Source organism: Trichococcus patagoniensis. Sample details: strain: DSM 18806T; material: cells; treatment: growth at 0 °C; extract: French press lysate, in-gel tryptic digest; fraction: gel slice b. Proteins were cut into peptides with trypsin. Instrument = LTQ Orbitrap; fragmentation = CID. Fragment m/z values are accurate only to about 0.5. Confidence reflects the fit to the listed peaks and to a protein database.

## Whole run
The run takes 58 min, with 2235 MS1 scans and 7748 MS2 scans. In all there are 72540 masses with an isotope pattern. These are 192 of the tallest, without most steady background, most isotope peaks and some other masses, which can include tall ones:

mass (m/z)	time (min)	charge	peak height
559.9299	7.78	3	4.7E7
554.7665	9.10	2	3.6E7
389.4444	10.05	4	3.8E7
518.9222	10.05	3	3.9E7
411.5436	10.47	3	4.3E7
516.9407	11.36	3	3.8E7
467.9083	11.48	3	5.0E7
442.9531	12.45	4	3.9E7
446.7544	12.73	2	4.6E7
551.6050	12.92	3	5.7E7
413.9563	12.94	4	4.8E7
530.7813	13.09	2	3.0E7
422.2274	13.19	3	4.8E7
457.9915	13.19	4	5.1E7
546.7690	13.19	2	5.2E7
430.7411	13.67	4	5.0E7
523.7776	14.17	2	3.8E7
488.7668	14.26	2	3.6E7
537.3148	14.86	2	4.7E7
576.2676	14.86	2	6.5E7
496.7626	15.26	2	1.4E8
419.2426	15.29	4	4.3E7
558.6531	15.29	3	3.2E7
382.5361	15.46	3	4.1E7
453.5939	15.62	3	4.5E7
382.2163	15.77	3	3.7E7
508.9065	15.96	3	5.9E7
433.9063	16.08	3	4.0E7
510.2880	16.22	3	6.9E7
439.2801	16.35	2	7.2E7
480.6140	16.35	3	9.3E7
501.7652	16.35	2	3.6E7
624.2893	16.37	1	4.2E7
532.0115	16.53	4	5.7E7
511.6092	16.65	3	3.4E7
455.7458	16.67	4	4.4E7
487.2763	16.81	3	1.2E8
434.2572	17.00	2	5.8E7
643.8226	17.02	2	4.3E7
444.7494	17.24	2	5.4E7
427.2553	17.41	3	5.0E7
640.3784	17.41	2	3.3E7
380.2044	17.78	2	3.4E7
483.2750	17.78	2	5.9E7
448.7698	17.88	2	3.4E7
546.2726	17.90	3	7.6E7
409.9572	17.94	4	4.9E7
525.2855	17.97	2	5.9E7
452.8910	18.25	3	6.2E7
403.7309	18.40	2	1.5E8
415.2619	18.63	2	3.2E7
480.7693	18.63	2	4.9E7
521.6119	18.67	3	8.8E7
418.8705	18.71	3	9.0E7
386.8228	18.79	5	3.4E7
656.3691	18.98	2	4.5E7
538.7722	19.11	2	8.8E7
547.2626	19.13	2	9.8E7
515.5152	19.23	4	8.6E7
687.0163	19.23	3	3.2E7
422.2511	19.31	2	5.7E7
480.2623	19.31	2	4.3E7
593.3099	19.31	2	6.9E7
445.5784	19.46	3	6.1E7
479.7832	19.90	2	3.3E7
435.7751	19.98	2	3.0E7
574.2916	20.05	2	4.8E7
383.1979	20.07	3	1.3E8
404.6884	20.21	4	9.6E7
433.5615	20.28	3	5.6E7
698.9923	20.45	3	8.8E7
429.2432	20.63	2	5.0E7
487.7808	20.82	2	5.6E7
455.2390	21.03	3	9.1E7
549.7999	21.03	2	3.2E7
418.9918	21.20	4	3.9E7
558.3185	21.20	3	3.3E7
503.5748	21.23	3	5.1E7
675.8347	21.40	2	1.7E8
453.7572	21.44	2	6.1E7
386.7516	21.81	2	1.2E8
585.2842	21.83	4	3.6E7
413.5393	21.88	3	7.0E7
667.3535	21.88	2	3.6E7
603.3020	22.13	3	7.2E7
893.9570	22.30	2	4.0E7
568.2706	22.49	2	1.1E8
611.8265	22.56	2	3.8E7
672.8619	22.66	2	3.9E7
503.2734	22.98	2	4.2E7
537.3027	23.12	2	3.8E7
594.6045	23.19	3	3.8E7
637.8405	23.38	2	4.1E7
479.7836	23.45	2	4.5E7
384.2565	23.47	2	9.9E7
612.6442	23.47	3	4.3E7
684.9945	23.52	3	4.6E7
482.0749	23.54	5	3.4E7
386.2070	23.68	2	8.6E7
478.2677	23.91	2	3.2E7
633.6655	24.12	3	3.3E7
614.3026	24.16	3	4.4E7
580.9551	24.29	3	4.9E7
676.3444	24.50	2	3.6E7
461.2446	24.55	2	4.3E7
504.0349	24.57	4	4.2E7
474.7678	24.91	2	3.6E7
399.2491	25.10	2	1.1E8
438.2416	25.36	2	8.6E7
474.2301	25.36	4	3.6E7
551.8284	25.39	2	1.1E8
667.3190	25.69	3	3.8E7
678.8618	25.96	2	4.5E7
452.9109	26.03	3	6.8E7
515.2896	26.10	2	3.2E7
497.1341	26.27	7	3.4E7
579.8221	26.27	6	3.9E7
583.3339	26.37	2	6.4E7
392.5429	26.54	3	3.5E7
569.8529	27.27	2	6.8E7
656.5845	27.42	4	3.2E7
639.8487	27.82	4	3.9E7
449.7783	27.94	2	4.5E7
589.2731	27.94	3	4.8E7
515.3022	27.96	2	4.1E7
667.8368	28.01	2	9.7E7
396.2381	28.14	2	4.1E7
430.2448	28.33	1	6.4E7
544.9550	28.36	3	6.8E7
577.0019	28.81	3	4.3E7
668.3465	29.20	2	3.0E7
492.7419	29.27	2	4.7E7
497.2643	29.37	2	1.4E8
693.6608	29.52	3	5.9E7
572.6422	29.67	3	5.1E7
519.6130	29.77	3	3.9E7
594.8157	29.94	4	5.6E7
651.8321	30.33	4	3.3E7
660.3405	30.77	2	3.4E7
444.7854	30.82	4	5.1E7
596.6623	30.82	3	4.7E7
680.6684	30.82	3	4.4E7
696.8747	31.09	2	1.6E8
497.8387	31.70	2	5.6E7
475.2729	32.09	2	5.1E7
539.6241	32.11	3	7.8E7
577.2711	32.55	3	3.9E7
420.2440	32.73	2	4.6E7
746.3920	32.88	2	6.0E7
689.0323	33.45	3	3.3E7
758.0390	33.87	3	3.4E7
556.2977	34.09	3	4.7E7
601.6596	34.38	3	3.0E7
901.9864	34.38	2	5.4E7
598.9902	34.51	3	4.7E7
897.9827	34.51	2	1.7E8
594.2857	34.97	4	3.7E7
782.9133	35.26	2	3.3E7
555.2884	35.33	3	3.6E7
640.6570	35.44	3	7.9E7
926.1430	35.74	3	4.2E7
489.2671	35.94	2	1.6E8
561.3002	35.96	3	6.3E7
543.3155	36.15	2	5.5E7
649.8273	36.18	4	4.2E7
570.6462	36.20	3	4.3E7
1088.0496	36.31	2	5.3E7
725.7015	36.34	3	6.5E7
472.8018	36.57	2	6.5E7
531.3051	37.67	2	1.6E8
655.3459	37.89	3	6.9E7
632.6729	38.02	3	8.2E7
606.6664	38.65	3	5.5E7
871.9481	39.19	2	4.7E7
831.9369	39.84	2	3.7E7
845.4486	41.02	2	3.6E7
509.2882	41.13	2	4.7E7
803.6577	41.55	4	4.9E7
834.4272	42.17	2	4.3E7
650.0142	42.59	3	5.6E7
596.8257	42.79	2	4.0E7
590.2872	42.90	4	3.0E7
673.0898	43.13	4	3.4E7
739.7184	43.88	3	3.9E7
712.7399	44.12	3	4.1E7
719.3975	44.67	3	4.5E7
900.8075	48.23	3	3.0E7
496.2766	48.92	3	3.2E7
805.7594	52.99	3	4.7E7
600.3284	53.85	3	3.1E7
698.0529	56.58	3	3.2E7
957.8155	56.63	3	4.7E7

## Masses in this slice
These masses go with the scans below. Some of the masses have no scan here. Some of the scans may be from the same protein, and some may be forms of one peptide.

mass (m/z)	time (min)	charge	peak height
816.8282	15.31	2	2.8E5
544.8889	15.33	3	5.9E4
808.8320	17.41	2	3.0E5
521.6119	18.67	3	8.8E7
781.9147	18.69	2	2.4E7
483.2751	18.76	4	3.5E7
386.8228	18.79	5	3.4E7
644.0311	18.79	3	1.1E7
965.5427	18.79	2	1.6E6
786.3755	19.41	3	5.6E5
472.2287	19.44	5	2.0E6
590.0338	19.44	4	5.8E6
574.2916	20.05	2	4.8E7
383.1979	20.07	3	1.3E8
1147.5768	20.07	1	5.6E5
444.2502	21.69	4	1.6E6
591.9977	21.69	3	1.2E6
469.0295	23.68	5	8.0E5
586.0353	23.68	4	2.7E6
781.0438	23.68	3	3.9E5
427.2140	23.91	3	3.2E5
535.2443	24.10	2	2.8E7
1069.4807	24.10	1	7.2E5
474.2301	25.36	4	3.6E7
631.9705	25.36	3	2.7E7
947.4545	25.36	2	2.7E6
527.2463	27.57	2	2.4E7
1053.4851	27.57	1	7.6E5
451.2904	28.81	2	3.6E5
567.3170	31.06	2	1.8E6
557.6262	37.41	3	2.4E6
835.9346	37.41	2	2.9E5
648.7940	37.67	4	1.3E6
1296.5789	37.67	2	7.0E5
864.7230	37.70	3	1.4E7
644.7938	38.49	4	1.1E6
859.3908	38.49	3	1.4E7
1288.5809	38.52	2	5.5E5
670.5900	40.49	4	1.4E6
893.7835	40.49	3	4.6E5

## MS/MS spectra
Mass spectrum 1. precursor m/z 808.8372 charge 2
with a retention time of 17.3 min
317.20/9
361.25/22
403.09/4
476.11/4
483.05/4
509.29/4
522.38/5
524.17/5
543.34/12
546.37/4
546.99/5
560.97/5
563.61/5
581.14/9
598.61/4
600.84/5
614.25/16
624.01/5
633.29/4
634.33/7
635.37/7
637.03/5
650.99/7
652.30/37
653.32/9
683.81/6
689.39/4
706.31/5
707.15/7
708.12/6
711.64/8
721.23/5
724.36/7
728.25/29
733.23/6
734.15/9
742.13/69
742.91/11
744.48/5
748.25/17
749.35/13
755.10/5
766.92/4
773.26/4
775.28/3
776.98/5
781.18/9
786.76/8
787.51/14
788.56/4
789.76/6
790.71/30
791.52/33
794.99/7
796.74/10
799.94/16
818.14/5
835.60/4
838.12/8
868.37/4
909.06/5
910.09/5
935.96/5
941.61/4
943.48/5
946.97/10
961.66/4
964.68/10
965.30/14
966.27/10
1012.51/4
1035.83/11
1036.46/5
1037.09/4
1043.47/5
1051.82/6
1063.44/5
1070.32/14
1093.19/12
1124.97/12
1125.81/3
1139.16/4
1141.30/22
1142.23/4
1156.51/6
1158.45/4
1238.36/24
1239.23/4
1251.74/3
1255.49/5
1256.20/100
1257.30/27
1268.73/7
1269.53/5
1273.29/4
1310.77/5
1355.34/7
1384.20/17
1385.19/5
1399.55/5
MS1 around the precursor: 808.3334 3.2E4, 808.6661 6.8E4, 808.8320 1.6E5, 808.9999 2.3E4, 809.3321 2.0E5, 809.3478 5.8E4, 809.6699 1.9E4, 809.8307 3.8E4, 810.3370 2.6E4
Peptide: MSEQAC[+57.0215]EEAGYKVD
Estimated probability: 99%
Other possibilities: none close
Protein: Formate acetyltransferase (C8U37_10827, A0A2T5IKY9)
Annotation: 361.25 -> y3+, 476.11 -> b4+, 524.17 -> y4+, 546.99 -> b5+, 581.14 -> y5+, 652.30 -> y6+, 653.32 -> y6+ iso1, 707.15 -> b6+, 742.13 -> b13++, 781.18 -> y7+, 799.94 -> precursor-H2O++, 818.14 -> b7-H2O+, 965.30 -> b8+, 966.27 -> b8+ iso1, 1070.32 -> y9+, 1093.19 -> b10+, 1141.30 -> y10+, 1142.23 -> y10+ iso1, 1238.36 -> b11-H2O+, 1256.20 -> b11+, 1257.30 -> b11+ iso1, 1384.20 -> b12+, 1385.19 -> b12+ iso1

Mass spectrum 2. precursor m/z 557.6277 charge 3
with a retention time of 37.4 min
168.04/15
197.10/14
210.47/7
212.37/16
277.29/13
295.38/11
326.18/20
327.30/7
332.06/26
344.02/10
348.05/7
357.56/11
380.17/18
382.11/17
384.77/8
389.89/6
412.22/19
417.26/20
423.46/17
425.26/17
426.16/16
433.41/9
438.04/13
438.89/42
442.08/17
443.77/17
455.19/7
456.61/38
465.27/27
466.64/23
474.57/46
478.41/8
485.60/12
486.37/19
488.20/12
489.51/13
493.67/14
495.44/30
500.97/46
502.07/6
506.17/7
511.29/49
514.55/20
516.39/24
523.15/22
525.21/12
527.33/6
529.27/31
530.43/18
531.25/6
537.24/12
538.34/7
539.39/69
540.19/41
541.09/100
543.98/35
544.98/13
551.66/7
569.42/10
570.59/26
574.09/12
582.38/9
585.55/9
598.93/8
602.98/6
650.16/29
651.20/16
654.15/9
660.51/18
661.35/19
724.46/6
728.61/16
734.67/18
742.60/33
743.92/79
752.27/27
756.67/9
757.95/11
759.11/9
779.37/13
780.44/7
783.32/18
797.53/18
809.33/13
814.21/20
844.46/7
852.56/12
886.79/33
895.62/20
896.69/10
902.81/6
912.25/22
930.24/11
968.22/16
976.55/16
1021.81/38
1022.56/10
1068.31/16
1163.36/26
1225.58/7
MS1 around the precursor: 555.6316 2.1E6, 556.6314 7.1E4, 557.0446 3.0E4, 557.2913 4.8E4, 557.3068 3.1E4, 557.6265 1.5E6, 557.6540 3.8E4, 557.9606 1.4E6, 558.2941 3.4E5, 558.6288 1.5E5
Peptide: RVALYGVDFLM[+15.9949]QDK
Estimated probability: 99%
Other possibilities: none close
Protein: Formate acetyltransferase (C8U37_10827, A0A2T5IKY9)
Annotation: 380.17 -> b7++, 389.89 -> y3+, 456.61 -> y7++, 506.17 -> y8++, 511.29 -> b9++, 537.24 -> y4+, 551.66 -> precursor-H2O+++, 650.16 -> y5+, 651.20 -> y5+ iso1, 757.95 -> y13++, 912.25 -> y7+, 1068.31 -> y9+

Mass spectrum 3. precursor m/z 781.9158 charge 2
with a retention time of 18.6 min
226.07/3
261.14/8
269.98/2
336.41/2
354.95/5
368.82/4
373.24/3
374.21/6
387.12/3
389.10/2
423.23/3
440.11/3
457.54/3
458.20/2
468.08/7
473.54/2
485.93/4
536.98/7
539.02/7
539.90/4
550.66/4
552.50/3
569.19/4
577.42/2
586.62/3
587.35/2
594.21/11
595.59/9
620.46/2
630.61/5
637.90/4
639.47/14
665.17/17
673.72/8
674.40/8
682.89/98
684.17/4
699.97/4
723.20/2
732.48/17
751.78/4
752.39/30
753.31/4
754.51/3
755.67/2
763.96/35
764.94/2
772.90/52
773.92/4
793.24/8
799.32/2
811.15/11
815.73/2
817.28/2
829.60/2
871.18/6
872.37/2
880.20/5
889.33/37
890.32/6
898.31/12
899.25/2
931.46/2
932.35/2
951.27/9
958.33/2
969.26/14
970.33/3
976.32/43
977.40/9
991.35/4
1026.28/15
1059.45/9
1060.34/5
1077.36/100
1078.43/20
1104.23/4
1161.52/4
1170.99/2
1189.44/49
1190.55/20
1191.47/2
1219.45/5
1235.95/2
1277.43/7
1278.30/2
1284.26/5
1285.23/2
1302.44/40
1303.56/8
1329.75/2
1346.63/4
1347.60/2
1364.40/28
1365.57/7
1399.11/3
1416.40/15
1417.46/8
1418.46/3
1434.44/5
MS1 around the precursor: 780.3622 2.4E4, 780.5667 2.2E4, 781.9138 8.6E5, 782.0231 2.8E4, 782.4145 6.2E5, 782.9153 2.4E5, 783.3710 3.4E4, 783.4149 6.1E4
Peptide: VVSSITSHSAGYLNK
Estimated probability: 99%
Other possibilities: none close
Protein: Formate acetyltransferase (C8U37_10827, A0A2T5IKY9)
Annotation: 261.14 -> y2+, 354.95 -> b4-H2O+, 373.24 -> b4+, 374.21 -> y3+, 458.20 -> a5+, 468.08 -> b5-H2O+, 536.98 -> y4+, 569.19 -> b6-H2O+, 594.21 -> y5+, 595.59 -> y11++ or b12++, 639.47 -> y12++, 665.17 -> y6+, 674.40 -> b7+, 682.89 -> y13++, 732.48 -> y14++, 752.39 -> y7+, 753.31 -> y7+ iso1, 772.90 -> precursor-H2O++, 793.24 -> b8-H2O+, 811.15 -> b8+, 880.20 -> b9-H2O+, 889.33 -> y8+, 890.32 -> y8+ iso1, 898.31 -> b9+, 899.25 -> b9+ iso1, 951.27 -> b10-H2O+, 969.26 -> b10+, 970.33 -> b10+ iso1, 976.32 -> y9+, 977.40 -> y9+ iso1, 1026.28 -> b11+, 1059.45 -> y10-H2O+, 1077.36 -> y10+, 1078.43 -> y10+ iso1, 1189.44 -> b12+, 1277.43 -> y12+, 1278.30 -> y12+ iso1, 1302.44 -> b13+, 1303.56 -> b13+ iso1, 1346.63 -> y13-H2O+, 1364.40 -> y13+, 1365.57 -> y13+ iso1, 1416.40 -> b14+, 1417.46 -> b14+ iso1

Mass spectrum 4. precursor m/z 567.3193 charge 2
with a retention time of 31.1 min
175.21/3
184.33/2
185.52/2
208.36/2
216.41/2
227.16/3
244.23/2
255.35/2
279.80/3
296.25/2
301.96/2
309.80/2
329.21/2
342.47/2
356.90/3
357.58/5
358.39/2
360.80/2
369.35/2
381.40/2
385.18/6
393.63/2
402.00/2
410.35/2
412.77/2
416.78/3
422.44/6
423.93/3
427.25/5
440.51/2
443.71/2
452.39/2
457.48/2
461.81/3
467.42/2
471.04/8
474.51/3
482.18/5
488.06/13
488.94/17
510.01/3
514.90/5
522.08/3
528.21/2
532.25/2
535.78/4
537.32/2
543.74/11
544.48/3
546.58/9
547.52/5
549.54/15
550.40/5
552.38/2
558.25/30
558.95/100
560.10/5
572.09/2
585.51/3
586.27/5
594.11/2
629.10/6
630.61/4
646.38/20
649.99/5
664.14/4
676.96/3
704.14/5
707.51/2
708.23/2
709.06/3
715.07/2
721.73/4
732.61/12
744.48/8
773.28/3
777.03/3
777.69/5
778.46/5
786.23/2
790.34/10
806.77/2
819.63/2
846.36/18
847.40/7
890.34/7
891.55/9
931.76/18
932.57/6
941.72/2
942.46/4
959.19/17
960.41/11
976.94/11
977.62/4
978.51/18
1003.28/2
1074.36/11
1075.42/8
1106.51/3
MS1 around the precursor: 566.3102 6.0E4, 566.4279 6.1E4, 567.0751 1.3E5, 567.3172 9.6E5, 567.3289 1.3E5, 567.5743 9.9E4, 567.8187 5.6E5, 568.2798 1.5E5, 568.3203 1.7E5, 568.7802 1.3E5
Peptide: RSLMPFGGIR
Estimated probability: 99%
Other possibilities: none close
Protein: Formate acetyltransferase (C8U37_10827, A0A2T5IKY9)
Annotation: 175.21 -> y1+, 227.16 -> b2-NH3+, 244.23 -> b2+, 385.18 -> y4-NH3+, 488.06 -> b4+, 532.25 -> y5-NH3+, 549.54 -> y5+, 550.40 -> y5+ iso1, 558.25 -> precursor-H2O++, 646.38 -> y6+, 846.36 -> b8+, 847.40 -> b8+ iso1, 890.34 -> y8+, 942.46 -> b9-NH3+

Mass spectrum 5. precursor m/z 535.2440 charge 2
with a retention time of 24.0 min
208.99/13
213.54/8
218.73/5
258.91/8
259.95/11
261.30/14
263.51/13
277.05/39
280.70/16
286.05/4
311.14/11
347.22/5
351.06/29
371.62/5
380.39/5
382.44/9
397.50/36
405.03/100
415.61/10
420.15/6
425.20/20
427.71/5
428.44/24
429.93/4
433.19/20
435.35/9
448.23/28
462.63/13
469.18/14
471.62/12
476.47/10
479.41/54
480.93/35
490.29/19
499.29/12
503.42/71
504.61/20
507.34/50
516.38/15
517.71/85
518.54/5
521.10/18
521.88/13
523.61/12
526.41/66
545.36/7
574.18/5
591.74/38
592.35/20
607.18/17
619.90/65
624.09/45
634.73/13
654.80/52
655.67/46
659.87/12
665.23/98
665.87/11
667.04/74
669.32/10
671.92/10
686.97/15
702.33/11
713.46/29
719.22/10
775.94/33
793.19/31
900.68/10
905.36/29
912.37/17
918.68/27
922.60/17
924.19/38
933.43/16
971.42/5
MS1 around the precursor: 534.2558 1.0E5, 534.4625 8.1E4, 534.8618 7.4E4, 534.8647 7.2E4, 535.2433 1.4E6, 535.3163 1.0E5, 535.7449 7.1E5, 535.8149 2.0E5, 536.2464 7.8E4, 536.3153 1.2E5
Peptide: M[+15.9949]EQWQGFK
Estimated probability: 99%
Other possibilities: none close
Protein: Formate acetyltransferase (C8U37_10827, A0A2T5IKY9)
Annotation: 258.91 -> b2-H2O+, 277.05 -> b2+, 351.06 -> y3+, 397.50 -> y6++, 405.03 -> b3+, 479.41 -> y4+, 526.41 -> precursor-H2O++, 574.18 -> b4-NH3+, 665.23 -> y5+, 719.22 -> b5+, 793.19 -> y6+, 905.36 -> b7-H2O+ or y7-NH3+

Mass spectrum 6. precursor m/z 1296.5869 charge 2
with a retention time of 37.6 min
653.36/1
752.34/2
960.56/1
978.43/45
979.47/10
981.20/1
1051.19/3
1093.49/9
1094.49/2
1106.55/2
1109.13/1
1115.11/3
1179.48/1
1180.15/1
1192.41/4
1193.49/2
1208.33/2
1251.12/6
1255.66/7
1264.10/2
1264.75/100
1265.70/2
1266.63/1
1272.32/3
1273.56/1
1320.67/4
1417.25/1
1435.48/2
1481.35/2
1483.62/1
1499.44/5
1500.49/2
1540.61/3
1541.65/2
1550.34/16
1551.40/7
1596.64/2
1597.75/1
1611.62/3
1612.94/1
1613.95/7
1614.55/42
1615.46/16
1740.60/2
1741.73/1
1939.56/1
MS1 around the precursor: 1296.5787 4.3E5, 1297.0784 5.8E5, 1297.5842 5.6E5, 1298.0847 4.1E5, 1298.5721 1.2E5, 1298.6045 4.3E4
Peptide: M[+15.9949]SEQAC[+57.0215]EEAGYKVDPEVSMIFR
Estimated probability: 99%
Other possibilities: none close
Protein: Formate acetyltransferase (C8U37_10827, A0A2T5IKY9)
Annotation: 752.34 -> y6+, 978.43 -> y8+, 979.47 -> y8+ iso1, 1051.19 -> y18++, 1093.49 -> y9+, 1094.49 -> y9+ iso1, 1115.11 -> y19++, 1192.41 -> y10+, 1193.49 -> y10+ iso1, 1272.32 -> b11+, 1320.67 -> y11+, 1499.44 -> b13+, 1500.49 -> b13+ iso1, 1540.61 -> y13+, 1541.65 -> y13+ iso1, 1611.62 -> y14+, 1614.55 -> b14+, 1615.46 -> b14+ iso1

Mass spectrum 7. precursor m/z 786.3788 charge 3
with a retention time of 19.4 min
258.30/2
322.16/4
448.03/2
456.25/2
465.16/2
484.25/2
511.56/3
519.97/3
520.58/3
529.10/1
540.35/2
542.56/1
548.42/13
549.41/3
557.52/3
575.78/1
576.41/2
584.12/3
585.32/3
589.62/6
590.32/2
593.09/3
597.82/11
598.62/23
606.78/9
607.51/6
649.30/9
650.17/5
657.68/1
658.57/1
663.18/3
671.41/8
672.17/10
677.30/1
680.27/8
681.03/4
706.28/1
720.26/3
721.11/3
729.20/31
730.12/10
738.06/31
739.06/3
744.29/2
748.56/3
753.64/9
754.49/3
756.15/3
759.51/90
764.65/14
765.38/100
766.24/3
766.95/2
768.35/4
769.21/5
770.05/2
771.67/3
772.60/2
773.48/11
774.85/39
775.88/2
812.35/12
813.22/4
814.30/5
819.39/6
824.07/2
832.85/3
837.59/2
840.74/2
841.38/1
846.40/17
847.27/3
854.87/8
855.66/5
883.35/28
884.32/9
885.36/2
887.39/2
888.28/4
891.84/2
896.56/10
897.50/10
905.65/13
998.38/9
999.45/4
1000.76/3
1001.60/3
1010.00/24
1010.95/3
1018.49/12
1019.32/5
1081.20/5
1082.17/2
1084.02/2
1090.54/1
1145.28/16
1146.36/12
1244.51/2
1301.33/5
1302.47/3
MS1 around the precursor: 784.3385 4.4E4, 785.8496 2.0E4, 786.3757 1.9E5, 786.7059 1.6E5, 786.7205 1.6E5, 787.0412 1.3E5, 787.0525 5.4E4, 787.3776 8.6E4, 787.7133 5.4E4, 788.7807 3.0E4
Peptide: QYRKTHNQGVFDAYTPEM[+15.9949]R
Estimated probability: 99%
Other possibilities: none close
Protein: Formate acetyltransferase (C8U37_10827, A0A2T5IKY9)
Annotation: 322.16 -> y2+, 597.82 -> b10-H2O++, 606.78 -> b10++, 649.30 -> y5+, 671.41 -> b11-H2O++, 677.30 -> b5+, 680.27 -> b11++, 729.20 -> b12-H2O++ or b12-NH3++, 738.06 -> b12++, 773.48 -> b13++, 812.35 -> y6+, 813.22 -> y6+ iso1, 814.30 -> b6+, 840.74 -> y14++, 846.40 -> b14-NH3++ or b14-H2O++, 854.87 -> b14++, 883.35 -> y7+, 884.32 -> y7+ iso1, 896.56 -> b15-H2O++, 905.65 -> b15++, 998.38 -> y8+, 999.45 -> y8+ iso1, 1018.49 -> b17++, 1244.51 -> y10+

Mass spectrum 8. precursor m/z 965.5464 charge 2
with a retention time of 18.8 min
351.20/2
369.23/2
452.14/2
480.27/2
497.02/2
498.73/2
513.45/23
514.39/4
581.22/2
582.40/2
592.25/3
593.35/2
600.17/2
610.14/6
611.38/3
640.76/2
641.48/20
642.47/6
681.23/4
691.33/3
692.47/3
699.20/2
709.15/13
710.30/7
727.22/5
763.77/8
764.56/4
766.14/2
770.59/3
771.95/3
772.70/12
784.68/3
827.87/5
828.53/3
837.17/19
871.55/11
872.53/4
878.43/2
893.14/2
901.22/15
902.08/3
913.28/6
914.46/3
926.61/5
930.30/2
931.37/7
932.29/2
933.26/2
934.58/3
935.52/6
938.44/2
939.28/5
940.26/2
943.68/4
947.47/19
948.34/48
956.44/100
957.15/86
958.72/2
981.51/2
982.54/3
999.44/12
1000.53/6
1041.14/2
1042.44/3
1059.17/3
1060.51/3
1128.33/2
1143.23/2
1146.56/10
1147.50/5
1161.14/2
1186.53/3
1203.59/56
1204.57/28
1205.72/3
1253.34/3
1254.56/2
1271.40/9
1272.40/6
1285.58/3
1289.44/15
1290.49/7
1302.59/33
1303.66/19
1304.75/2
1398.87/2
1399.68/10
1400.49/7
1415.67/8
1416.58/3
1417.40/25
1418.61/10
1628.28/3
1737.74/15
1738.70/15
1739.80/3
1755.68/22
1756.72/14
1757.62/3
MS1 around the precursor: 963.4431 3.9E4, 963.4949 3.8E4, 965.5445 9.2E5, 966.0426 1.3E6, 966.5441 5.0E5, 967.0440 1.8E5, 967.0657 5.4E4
Peptide: EKEQIVGFQTEKPLKR
Estimated probability: 99%
Other possibilities: none close
Protein: Formate acetyltransferase (C8U37_10827, A0A2T5IKY9)
Annotation: 497.02 -> b4-H2O+, 513.45 -> y4+, 514.39 -> y4+ iso1, 610.14 -> b5-H2O+, 641.48 -> y5+, 642.47 -> y5+ iso1, 709.15 -> b6-H2O+, 727.22 -> b6+, 772.70 -> y13++, 837.17 -> y14++, 871.55 -> y7+, 872.53 -> y7+ iso1, 901.22 -> y15++, 913.28 -> b8-H2O+, 931.37 -> b8+, 932.29 -> b8+ iso1, 956.44 -> precursor-H2O++, 981.51 -> y8-H2O+, 982.54 -> y8-NH3+, 999.44 -> y8+, 1000.53 -> y8+ iso1, 1042.44 -> b9-NH3+, 1146.56 -> y9+, 1147.50 -> y9+ iso1, 1186.53 -> y10-NH3+, 1203.59 -> y10+, 1204.57 -> y10+ iso1, 1271.40 -> b11-H2O+, 1285.58 -> y11-NH3+, 1289.44 -> b11+, 1290.49 -> b11+ iso1, 1302.59 -> y11+, 1303.66 -> y11+ iso1, 1399.68 -> b12-H2O+, 1415.67 -> y12+, 1416.58 -> y12+ iso1, 1417.40 -> b12+, 1737.74 -> b15-H2O+, 1738.70 -> b15-H2O+ iso1, 1755.68 -> b15+, 1756.72 -> b15+ iso1

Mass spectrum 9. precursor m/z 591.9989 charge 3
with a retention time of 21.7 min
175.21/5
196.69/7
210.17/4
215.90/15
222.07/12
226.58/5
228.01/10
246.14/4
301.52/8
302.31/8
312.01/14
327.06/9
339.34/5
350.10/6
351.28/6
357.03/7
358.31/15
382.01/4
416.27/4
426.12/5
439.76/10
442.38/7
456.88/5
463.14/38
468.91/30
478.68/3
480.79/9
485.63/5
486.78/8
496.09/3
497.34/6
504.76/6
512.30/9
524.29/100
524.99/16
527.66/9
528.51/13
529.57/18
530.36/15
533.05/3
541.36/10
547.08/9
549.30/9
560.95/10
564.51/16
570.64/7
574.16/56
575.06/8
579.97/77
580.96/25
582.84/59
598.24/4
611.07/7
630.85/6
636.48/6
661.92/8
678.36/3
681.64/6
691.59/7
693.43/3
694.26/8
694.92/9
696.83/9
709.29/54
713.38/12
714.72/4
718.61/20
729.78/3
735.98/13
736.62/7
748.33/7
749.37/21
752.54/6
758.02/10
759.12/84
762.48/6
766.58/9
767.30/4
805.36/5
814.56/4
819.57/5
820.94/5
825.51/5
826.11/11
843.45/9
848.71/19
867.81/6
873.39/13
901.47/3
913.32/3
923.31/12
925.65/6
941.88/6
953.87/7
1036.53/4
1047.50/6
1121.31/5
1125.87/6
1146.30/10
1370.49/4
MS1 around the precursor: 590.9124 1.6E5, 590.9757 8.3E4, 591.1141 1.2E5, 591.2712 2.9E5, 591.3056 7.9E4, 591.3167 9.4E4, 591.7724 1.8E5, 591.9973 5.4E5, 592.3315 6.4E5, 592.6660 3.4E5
Relative to scan 8, the neutral mass is about 156.10 Da lighter. Moved by the same mass, divided by the ion's charge: scan 8's y8+ to 843.45 (y7+ here), y10+ to 1047.50 (y9+ here), y14++ to 759.12 (y13++ here).
Peptide: EKEQIVGFQTEKPLK
Estimated probability: 99%
Other possibilities: none close
Protein: Formate acetyltransferase (C8U37_10827, A0A2T5IKY9)
Annotation: 339.34 -> y3-H2O+, 358.31 -> y6++, 524.29 -> y9++, 549.30 -> y14+++, 574.16 -> y10++, 709.29 -> b12++, 758.02 -> b13++, 759.12 -> y13++, 843.45 -> y7+, 1047.50 -> y9+

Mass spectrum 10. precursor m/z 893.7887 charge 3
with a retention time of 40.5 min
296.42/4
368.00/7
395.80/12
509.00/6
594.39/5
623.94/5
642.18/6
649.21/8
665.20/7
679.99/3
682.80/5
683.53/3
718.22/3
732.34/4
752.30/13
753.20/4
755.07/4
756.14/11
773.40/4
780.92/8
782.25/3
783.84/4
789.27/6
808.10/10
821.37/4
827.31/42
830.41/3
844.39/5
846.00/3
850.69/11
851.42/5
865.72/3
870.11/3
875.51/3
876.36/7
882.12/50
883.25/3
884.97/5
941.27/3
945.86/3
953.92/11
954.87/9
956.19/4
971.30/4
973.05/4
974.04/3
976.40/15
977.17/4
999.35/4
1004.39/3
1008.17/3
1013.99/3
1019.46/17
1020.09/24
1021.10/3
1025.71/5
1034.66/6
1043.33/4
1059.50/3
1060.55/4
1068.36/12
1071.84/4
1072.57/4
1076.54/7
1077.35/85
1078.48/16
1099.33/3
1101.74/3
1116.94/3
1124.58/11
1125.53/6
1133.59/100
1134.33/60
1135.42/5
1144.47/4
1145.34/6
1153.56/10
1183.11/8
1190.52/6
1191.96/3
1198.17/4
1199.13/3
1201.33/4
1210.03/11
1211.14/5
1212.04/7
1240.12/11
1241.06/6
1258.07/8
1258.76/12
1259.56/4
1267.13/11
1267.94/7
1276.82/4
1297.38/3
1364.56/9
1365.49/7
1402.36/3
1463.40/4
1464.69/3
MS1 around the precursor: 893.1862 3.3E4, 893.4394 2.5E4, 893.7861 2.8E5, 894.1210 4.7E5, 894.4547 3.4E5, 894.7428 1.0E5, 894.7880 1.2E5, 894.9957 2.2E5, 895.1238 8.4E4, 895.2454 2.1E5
Compared with scan 3, the neutral mass is about 1116.53 Da heavier. Shared peaks include scan 3's y6+, y7+, y9+, y10+, y13+, y13++ and y14++.
Peptide: EAGGVLDMDTKVVSSITSHSAGYLNK
Estimated probability: 99%
Other possibilities: none close
Protein: Formate acetyltransferase (C8U37_10827, A0A2T5IKY9)
Annotation: 642.18 -> b7+, 665.20 -> y6+, 682.80 -> y13++, 732.34 -> y14++, 752.30 -> y7+, 753.20 -> y7+ iso1, 808.10 -> y23+++, 827.31 -> y24+++, 846.00 -> y16++, 850.69 -> y25+++, 953.92 -> y18++, 971.30 -> b10-H2O+, 976.40 -> y9+, 1019.46 -> y19++, 1068.36 -> y20-H2O++ or y20-NH3++, 1077.35 -> y10+, 1078.48 -> y10+ iso1, 1124.58 -> y21-H2O++, 1133.59 -> y21++, 1153.56 -> b23++, 1183.11 -> y22++, 1190.52 -> y11+, 1210.03 -> b24++, 1240.12 -> y24++, 1267.13 -> b25++, 1364.56 -> y13+, 1365.49 -> y13+ iso1

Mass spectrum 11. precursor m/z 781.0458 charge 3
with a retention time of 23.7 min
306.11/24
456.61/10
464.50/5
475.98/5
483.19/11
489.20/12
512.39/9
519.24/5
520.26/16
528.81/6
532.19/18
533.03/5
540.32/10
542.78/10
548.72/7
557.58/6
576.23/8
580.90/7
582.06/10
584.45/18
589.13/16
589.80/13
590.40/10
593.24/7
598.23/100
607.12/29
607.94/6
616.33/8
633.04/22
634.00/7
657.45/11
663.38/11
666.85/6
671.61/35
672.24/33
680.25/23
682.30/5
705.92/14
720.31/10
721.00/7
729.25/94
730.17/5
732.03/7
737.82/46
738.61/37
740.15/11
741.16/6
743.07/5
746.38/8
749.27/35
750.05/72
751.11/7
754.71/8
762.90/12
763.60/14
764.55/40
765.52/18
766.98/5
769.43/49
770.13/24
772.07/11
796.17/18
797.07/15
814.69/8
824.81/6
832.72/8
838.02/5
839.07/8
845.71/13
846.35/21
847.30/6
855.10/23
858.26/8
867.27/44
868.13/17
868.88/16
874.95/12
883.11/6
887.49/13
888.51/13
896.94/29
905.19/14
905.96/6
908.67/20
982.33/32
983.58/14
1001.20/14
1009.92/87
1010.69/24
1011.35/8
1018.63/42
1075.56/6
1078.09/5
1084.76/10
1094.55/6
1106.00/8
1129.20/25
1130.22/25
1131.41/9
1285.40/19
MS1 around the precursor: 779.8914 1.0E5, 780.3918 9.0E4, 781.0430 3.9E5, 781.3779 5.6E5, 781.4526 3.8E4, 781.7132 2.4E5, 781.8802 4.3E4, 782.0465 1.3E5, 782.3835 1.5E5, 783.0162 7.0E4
Relative to scan 7, this peptide measures about 16.00 Da lighter. Recurring here: that scan's b11++, b12++, b14++, b15++ and b17++. Shifted by that mass: that scan's y2+ to 306.11, y5+ to 633.04, y6+ to 796.17, y7+ to 867.27, y8+ to 982.33.
Peptide: QYRKTHNQGVFDAYTPEMR
Estimated probability: 99%
Other possibilities: none close
Protein: Formate acetyltransferase (C8U37_10827, A0A2T5IKY9)
Annotation: 306.11 -> y2+, 528.81 -> b8++, 532.19 -> y4+, 533.03 -> y4+ iso1, 576.23 -> b4+, 633.04 -> y5+, 634.00 -> y5+ iso1, 680.25 -> b11++, 737.82 -> b12++, 764.55 -> y13++, 796.17 -> y6+, 832.72 -> y14++, 855.10 -> b14++, 867.27 -> y7+, 868.13 -> y7+ iso1, 905.19 -> b15++, 982.33 -> y8+, 1018.63 -> b17++, 1129.20 -> y9+, 1285.40 -> y11+

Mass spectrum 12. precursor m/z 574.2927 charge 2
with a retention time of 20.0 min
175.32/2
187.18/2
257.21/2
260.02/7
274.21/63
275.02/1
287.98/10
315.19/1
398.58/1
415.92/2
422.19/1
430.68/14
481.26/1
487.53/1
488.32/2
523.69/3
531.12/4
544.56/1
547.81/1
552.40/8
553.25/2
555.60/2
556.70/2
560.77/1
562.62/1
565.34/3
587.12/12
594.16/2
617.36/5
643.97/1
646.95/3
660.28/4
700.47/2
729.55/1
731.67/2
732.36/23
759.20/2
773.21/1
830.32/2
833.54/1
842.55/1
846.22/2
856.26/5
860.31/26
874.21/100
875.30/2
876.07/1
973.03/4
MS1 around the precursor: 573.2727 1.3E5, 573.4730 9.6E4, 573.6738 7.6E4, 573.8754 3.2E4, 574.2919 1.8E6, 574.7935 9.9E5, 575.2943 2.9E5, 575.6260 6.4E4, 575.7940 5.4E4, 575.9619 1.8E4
Peptide: TWKDEVDVR
Estimated probability: 99%
Other possibilities: none close
Protein: Formate acetyltransferase (C8U37_10827, A0A2T5IKY9)
Annotation: 260.02 -> a2+, 274.21 -> y2+, 287.98 -> b2+, 430.68 -> y7++, 488.32 -> y4+, 523.69 -> y8++, 531.12 -> b4+, 565.34 -> precursor-H2O++, 617.36 -> y5+, 660.28 -> b5+, 732.36 -> y6+, 856.26 -> b7-H2O+, 860.31 -> y7+, 874.21 -> b7+, 875.30 -> b7+ iso1

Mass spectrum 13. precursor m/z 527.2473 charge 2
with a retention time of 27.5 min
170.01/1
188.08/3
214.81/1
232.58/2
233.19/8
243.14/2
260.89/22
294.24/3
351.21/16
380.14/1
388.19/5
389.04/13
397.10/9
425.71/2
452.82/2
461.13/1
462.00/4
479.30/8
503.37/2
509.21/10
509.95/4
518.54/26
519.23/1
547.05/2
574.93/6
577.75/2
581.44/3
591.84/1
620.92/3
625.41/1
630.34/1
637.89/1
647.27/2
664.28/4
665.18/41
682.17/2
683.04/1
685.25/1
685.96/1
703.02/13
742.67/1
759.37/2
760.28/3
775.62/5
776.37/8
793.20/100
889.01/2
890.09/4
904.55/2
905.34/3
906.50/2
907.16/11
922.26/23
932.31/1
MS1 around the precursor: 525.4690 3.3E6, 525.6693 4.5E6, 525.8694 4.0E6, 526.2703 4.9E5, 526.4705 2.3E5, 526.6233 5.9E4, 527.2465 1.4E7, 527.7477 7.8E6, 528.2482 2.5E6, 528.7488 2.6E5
Against scan 5, this peptide measures about 15.99 Da lighter. Recurring here: scan 5's y3+, y4+, y5+, y6+ and y6++. Shifted by that mass: scan 5's b2+ to 260.89, b3+ to 389.04, b5+ to 703.02.
Peptide: MEQWQGFK
Estimated probability: 99%
Other possibilities: none close
Protein: Formate acetyltransferase (C8U37_10827, A0A2T5IKY9)
Annotation: 260.89 -> b2+, 294.24 -> y2+, 351.21 -> y3+, 389.04 -> b3+, 397.10 -> y6++, 479.30 -> y4+, 547.05 -> a4+, 574.93 -> b4+, 665.18 -> y5+, 703.02 -> b5+, 760.28 -> b6+, 793.20 -> y6+, 890.09 -> b7-NH3+, 905.34 -> y7-NH3+, 907.16 -> b7+, 922.26 -> y7+

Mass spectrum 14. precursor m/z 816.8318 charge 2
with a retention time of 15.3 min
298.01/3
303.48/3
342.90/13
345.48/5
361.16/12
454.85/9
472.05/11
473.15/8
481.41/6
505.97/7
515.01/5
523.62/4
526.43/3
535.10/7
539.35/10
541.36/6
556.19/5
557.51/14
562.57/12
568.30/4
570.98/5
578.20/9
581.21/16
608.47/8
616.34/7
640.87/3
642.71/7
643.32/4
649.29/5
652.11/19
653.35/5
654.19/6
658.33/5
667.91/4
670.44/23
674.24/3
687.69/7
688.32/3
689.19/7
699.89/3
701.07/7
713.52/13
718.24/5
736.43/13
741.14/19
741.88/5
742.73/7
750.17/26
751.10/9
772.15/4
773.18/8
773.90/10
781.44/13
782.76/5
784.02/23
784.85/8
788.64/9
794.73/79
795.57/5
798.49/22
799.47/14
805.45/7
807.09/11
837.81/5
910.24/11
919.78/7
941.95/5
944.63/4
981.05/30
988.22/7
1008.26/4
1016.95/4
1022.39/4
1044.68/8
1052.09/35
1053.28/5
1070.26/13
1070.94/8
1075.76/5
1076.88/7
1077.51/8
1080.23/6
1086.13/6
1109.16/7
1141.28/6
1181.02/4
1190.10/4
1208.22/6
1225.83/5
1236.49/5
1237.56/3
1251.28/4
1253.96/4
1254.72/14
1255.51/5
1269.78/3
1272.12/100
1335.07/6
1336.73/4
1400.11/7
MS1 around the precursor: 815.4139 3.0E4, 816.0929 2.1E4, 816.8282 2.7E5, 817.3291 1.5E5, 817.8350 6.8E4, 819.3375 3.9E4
Compared with scan 1, the neutral mass is about 15.99 Da heavier. The peaks in common include scan 1's y3+, y5+, y6+, y7+, y9+ and y10+. Moved by the same mass, divided by the ion's charge: that scan's b8+ to 981.05, b10+ to 1109.16, b11+ to 1272.12, b13++ to 750.17.
Peptide: M[+15.9949]SEQAC[+57.0215]EEAGYKVD
Estimated probability: 99%
Other possibilities: none close
Protein: Formate acetyltransferase (C8U37_10827, A0A2T5IKY9)
Annotation: 342.90 -> y3-H2O+, 361.16 -> y3+, 535.10 -> a5+, 581.21 -> y5+, 652.11 -> y6+, 750.17 -> b13++, 781.44 -> y7+, 910.24 -> y8+, 981.05 -> b8+, 1052.09 -> b9+, 1070.26 -> y9+, 1109.16 -> b10+, 1141.28 -> y10+, 1251.28 -> y11-H2O+, 1272.12 -> b11+

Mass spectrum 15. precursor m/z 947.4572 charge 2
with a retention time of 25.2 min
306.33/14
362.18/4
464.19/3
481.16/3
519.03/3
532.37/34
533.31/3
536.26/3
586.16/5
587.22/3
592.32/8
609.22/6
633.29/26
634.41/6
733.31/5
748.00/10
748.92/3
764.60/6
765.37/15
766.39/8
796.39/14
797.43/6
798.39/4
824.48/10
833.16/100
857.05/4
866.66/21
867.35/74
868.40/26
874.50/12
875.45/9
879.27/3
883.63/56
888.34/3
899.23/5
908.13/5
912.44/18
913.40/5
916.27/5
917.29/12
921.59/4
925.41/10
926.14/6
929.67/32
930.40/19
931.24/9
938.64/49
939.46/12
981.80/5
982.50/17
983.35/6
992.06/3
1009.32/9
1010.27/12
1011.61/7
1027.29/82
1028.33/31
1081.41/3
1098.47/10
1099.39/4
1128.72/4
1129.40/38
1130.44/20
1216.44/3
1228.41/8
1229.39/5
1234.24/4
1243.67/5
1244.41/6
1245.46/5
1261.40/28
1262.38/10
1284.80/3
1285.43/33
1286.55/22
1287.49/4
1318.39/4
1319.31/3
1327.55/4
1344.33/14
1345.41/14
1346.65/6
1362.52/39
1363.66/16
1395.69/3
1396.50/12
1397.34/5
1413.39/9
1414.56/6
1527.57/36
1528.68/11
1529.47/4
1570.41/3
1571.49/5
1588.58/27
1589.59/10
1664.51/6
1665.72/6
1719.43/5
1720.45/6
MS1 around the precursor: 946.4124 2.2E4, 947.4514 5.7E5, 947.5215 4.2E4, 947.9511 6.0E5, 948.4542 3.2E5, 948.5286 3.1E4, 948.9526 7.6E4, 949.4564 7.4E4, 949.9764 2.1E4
Against scan 11, this peptide measures about 447.22 Da lighter. Shared peaks include that scan's y4+, y5+, y6+, y7+, y8+, y9+, y11+ and y14++.
Peptide: KTHNQGVFDAYTPEMR
Estimated probability: 99%
Other possibilities: none close
Protein: Formate acetyltransferase (C8U37_10827, A0A2T5IKY9)
Annotation: 306.33 -> y2+, 464.19 -> b4-NH3+, 481.16 -> b4+, 532.37 -> y4+, 533.31 -> y4+ iso1, 592.32 -> b5-NH3+, 609.22 -> b5+, 633.29 -> y5+, 634.41 -> y5+ iso1, 765.37 -> b7+, 766.39 -> b7+ iso1, 796.39 -> y6+, 797.43 -> y6+ iso1, 833.16 -> y14++, 867.35 -> y7+, 868.40 -> y7+ iso1, 874.50 -> y15-H2O++, 883.63 -> y15++, 912.44 -> b8+, 913.40 -> b8+ iso1, 938.64 -> precursor-H2O++, 982.50 -> y8+, 983.35 -> y8+ iso1, 1009.32 -> b9-H2O+, 1010.27 -> b9-NH3+, 1027.29 -> b9+, 1028.33 -> b9+ iso1, 1081.41 -> b10-NH3+, 1098.47 -> b10+, 1099.39 -> b10+ iso1, 1129.40 -> y9+, 1130.44 -> y9+ iso1, 1228.41 -> y10+, 1229.39 -> y10+ iso1, 1244.41 -> b11-NH3+, 1245.46 -> b11-NH3+ iso1, 1261.40 -> b11+, 1262.38 -> b11+ iso1, 1285.43 -> y11+, 1286.55 -> y11+ iso1, 1362.52 -> b12+, 1363.66 -> b12+ iso1, 1395.69 -> y12-H2O+, 1396.50 -> y12-NH3+, 1397.34 -> y12-NH3+ iso1, 1413.39 -> y12+, 1414.56 -> y12+ iso1, 1527.57 -> y13+, 1528.68 -> y13+ iso1, 1588.58 -> b14+, 1589.59 -> b14+ iso1

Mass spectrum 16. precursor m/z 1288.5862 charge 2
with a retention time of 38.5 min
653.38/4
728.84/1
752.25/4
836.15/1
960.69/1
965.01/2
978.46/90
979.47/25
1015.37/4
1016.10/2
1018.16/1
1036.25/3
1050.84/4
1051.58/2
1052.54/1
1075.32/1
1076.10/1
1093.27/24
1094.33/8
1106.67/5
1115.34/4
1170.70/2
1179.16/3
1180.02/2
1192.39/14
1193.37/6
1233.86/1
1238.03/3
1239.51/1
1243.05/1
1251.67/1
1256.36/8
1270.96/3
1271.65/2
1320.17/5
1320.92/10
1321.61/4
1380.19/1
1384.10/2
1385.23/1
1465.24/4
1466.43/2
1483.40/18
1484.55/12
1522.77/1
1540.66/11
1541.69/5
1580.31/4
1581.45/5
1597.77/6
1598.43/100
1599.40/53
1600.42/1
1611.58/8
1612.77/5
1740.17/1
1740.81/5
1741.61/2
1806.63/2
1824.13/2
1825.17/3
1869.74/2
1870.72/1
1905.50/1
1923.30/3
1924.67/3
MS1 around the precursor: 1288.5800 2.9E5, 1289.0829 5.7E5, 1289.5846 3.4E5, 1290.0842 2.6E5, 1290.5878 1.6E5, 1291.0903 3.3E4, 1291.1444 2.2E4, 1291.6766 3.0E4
Against scan 6, the neutral mass is about 16.00 Da lighter. Shared peaks include that scan's y6+, y8+, y10+, y13+, y14+ and y18++. Shifted by that mass: that scan's b11+ to 1256.36, b13+ to 1483.40, b14+ to 1598.43.
Peptide: MSEQAC[+57.0215]EEAGYKVDPEVSMIFR
Estimated probability: 99%
Other possibilities: none close
Protein: Formate acetyltransferase (C8U37_10827, A0A2T5IKY9)
Annotation: 653.38 -> y5+, 752.25 -> y6+, 965.01 -> b8+, 978.46 -> y8+, 979.47 -> y8+ iso1, 1015.37 -> y17++, 1036.25 -> b9+, 1050.84 -> y18++, 1093.27 -> b10+ or y9+, 1192.39 -> y10+, 1193.37 -> y10+ iso1, 1256.36 -> b11+, 1483.40 -> b13+, 1484.55 -> b13+ iso1, 1540.66 -> y13+, 1541.69 -> y13+ iso1, 1580.31 -> b14-H2O+, 1581.45 -> b14-NH3+, 1598.43 -> b14+, 1599.40 -> b14+ iso1, 1611.58 -> y14+, 1612.77 -> y14+ iso1, 1740.81 -> y15+, 1869.74 -> y16+, 1870.72 -> y16+ iso1

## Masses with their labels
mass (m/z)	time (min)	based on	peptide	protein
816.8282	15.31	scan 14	M[+15.9949]SEQAC[+57.0215]EEAGYKVD	Formate acetyltransferase (A0A2T5IKY9)
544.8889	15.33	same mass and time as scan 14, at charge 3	M[+15.9949]SEQAC[+57.0215]EEAGYKVD	Formate acetyltransferase (A0A2T5IKY9)
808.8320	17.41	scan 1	MSEQAC[+57.0215]EEAGYKVD	Formate acetyltransferase (A0A2T5IKY9)
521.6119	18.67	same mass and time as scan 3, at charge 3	VVSSITSHSAGYLNK	Formate acetyltransferase (A0A2T5IKY9)
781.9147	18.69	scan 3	VVSSITSHSAGYLNK	Formate acetyltransferase (A0A2T5IKY9)
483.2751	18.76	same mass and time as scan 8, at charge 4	EKEQIVGFQTEKPLKR	Formate acetyltransferase (A0A2T5IKY9)
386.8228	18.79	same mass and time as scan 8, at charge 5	EKEQIVGFQTEKPLKR	Formate acetyltransferase (A0A2T5IKY9)
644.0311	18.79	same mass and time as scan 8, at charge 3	EKEQIVGFQTEKPLKR	Formate acetyltransferase (A0A2T5IKY9)
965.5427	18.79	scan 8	EKEQIVGFQTEKPLKR	Formate acetyltransferase (A0A2T5IKY9)
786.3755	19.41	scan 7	QYRKTHNQGVFDAYTPEM[+15.9949]R	Formate acetyltransferase (A0A2T5IKY9)
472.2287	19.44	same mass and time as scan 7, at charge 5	QYRKTHNQGVFDAYTPEM[+15.9949]R	Formate acetyltransferase (A0A2T5IKY9)
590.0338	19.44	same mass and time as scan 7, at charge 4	QYRKTHNQGVFDAYTPEM[+15.9949]R	Formate acetyltransferase (A0A2T5IKY9)
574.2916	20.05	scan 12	TWKDEVDVR	Formate acetyltransferase (A0A2T5IKY9)
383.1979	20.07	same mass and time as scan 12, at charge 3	TWKDEVDVR	Formate acetyltransferase (A0A2T5IKY9)
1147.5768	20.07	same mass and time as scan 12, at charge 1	TWKDEVDVR	Formate acetyltransferase (A0A2T5IKY9)
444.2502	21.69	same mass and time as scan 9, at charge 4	EKEQIVGFQTEKPLK	Formate acetyltransferase (A0A2T5IKY9)
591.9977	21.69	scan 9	EKEQIVGFQTEKPLK	Formate acetyltransferase (A0A2T5IKY9)
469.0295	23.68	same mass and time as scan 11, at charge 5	QYRKTHNQGVFDAYTPEMR	Formate acetyltransferase (A0A2T5IKY9)
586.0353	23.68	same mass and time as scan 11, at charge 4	QYRKTHNQGVFDAYTPEMR	Formate acetyltransferase (A0A2T5IKY9)
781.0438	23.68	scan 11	QYRKTHNQGVFDAYTPEMR	Formate acetyltransferase (A0A2T5IKY9)
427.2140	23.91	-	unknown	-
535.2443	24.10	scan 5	M[+15.9949]EQWQGFK	Formate acetyltransferase (A0A2T5IKY9)
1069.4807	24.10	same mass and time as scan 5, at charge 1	M[+15.9949]EQWQGFK	Formate acetyltransferase (A0A2T5IKY9)
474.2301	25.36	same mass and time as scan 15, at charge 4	KTHNQGVFDAYTPEMR	Formate acetyltransferase (A0A2T5IKY9)
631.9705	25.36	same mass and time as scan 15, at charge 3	KTHNQGVFDAYTPEMR	Formate acetyltransferase (A0A2T5IKY9)
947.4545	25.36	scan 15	KTHNQGVFDAYTPEMR	Formate acetyltransferase (A0A2T5IKY9)
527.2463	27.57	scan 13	MEQWQGFK	Formate acetyltransferase (A0A2T5IKY9)
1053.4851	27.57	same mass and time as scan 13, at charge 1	MEQWQGFK	Formate acetyltransferase (A0A2T5IKY9)
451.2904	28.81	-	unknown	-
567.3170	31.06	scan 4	RSLMPFGGIR	Formate acetyltransferase (A0A2T5IKY9)
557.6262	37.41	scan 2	RVALYGVDFLM[+15.9949]QDK	Formate acetyltransferase (A0A2T5IKY9)
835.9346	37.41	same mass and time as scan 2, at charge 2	RVALYGVDFLM[+15.9949]QDK	Formate acetyltransferase (A0A2T5IKY9)
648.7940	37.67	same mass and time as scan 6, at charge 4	M[+15.9949]SEQAC[+57.0215]EEAGYKVDPEVSMIFR	Formate acetyltransferase (A0A2T5IKY9)
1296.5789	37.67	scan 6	M[+15.9949]SEQAC[+57.0215]EEAGYKVDPEVSMIFR	Formate acetyltransferase (A0A2T5IKY9)
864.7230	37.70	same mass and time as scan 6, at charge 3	M[+15.9949]SEQAC[+57.0215]EEAGYKVDPEVSMIFR	Formate acetyltransferase (A0A2T5IKY9)
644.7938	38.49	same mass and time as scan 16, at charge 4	MSEQAC[+57.0215]EEAGYKVDPEVSMIFR	Formate acetyltransferase (A0A2T5IKY9)
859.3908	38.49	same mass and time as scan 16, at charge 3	MSEQAC[+57.0215]EEAGYKVDPEVSMIFR	Formate acetyltransferase (A0A2T5IKY9)
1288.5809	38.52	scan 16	MSEQAC[+57.0215]EEAGYKVDPEVSMIFR	Formate acetyltransferase (A0A2T5IKY9)
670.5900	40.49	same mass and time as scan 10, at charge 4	EAGGVLDMDTKVVSSITSHSAGYLNK	Formate acetyltransferase (A0A2T5IKY9)
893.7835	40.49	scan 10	EAGGVLDMDTKVVSSITSHSAGYLNK	Formate acetyltransferase (A0A2T5IKY9)

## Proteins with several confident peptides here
- Scans 1, 2, 3, 4, 5, 6, 7, 8, 9, 10, 11, 12, 13, 14, 15 and 16: 12 peptides of Formate acetyltransferase (C8U37_10827, A0A2T5IKY9). These scans cover residues 1-8, 11-19, 59-150 and 176-189 of its 742 residues.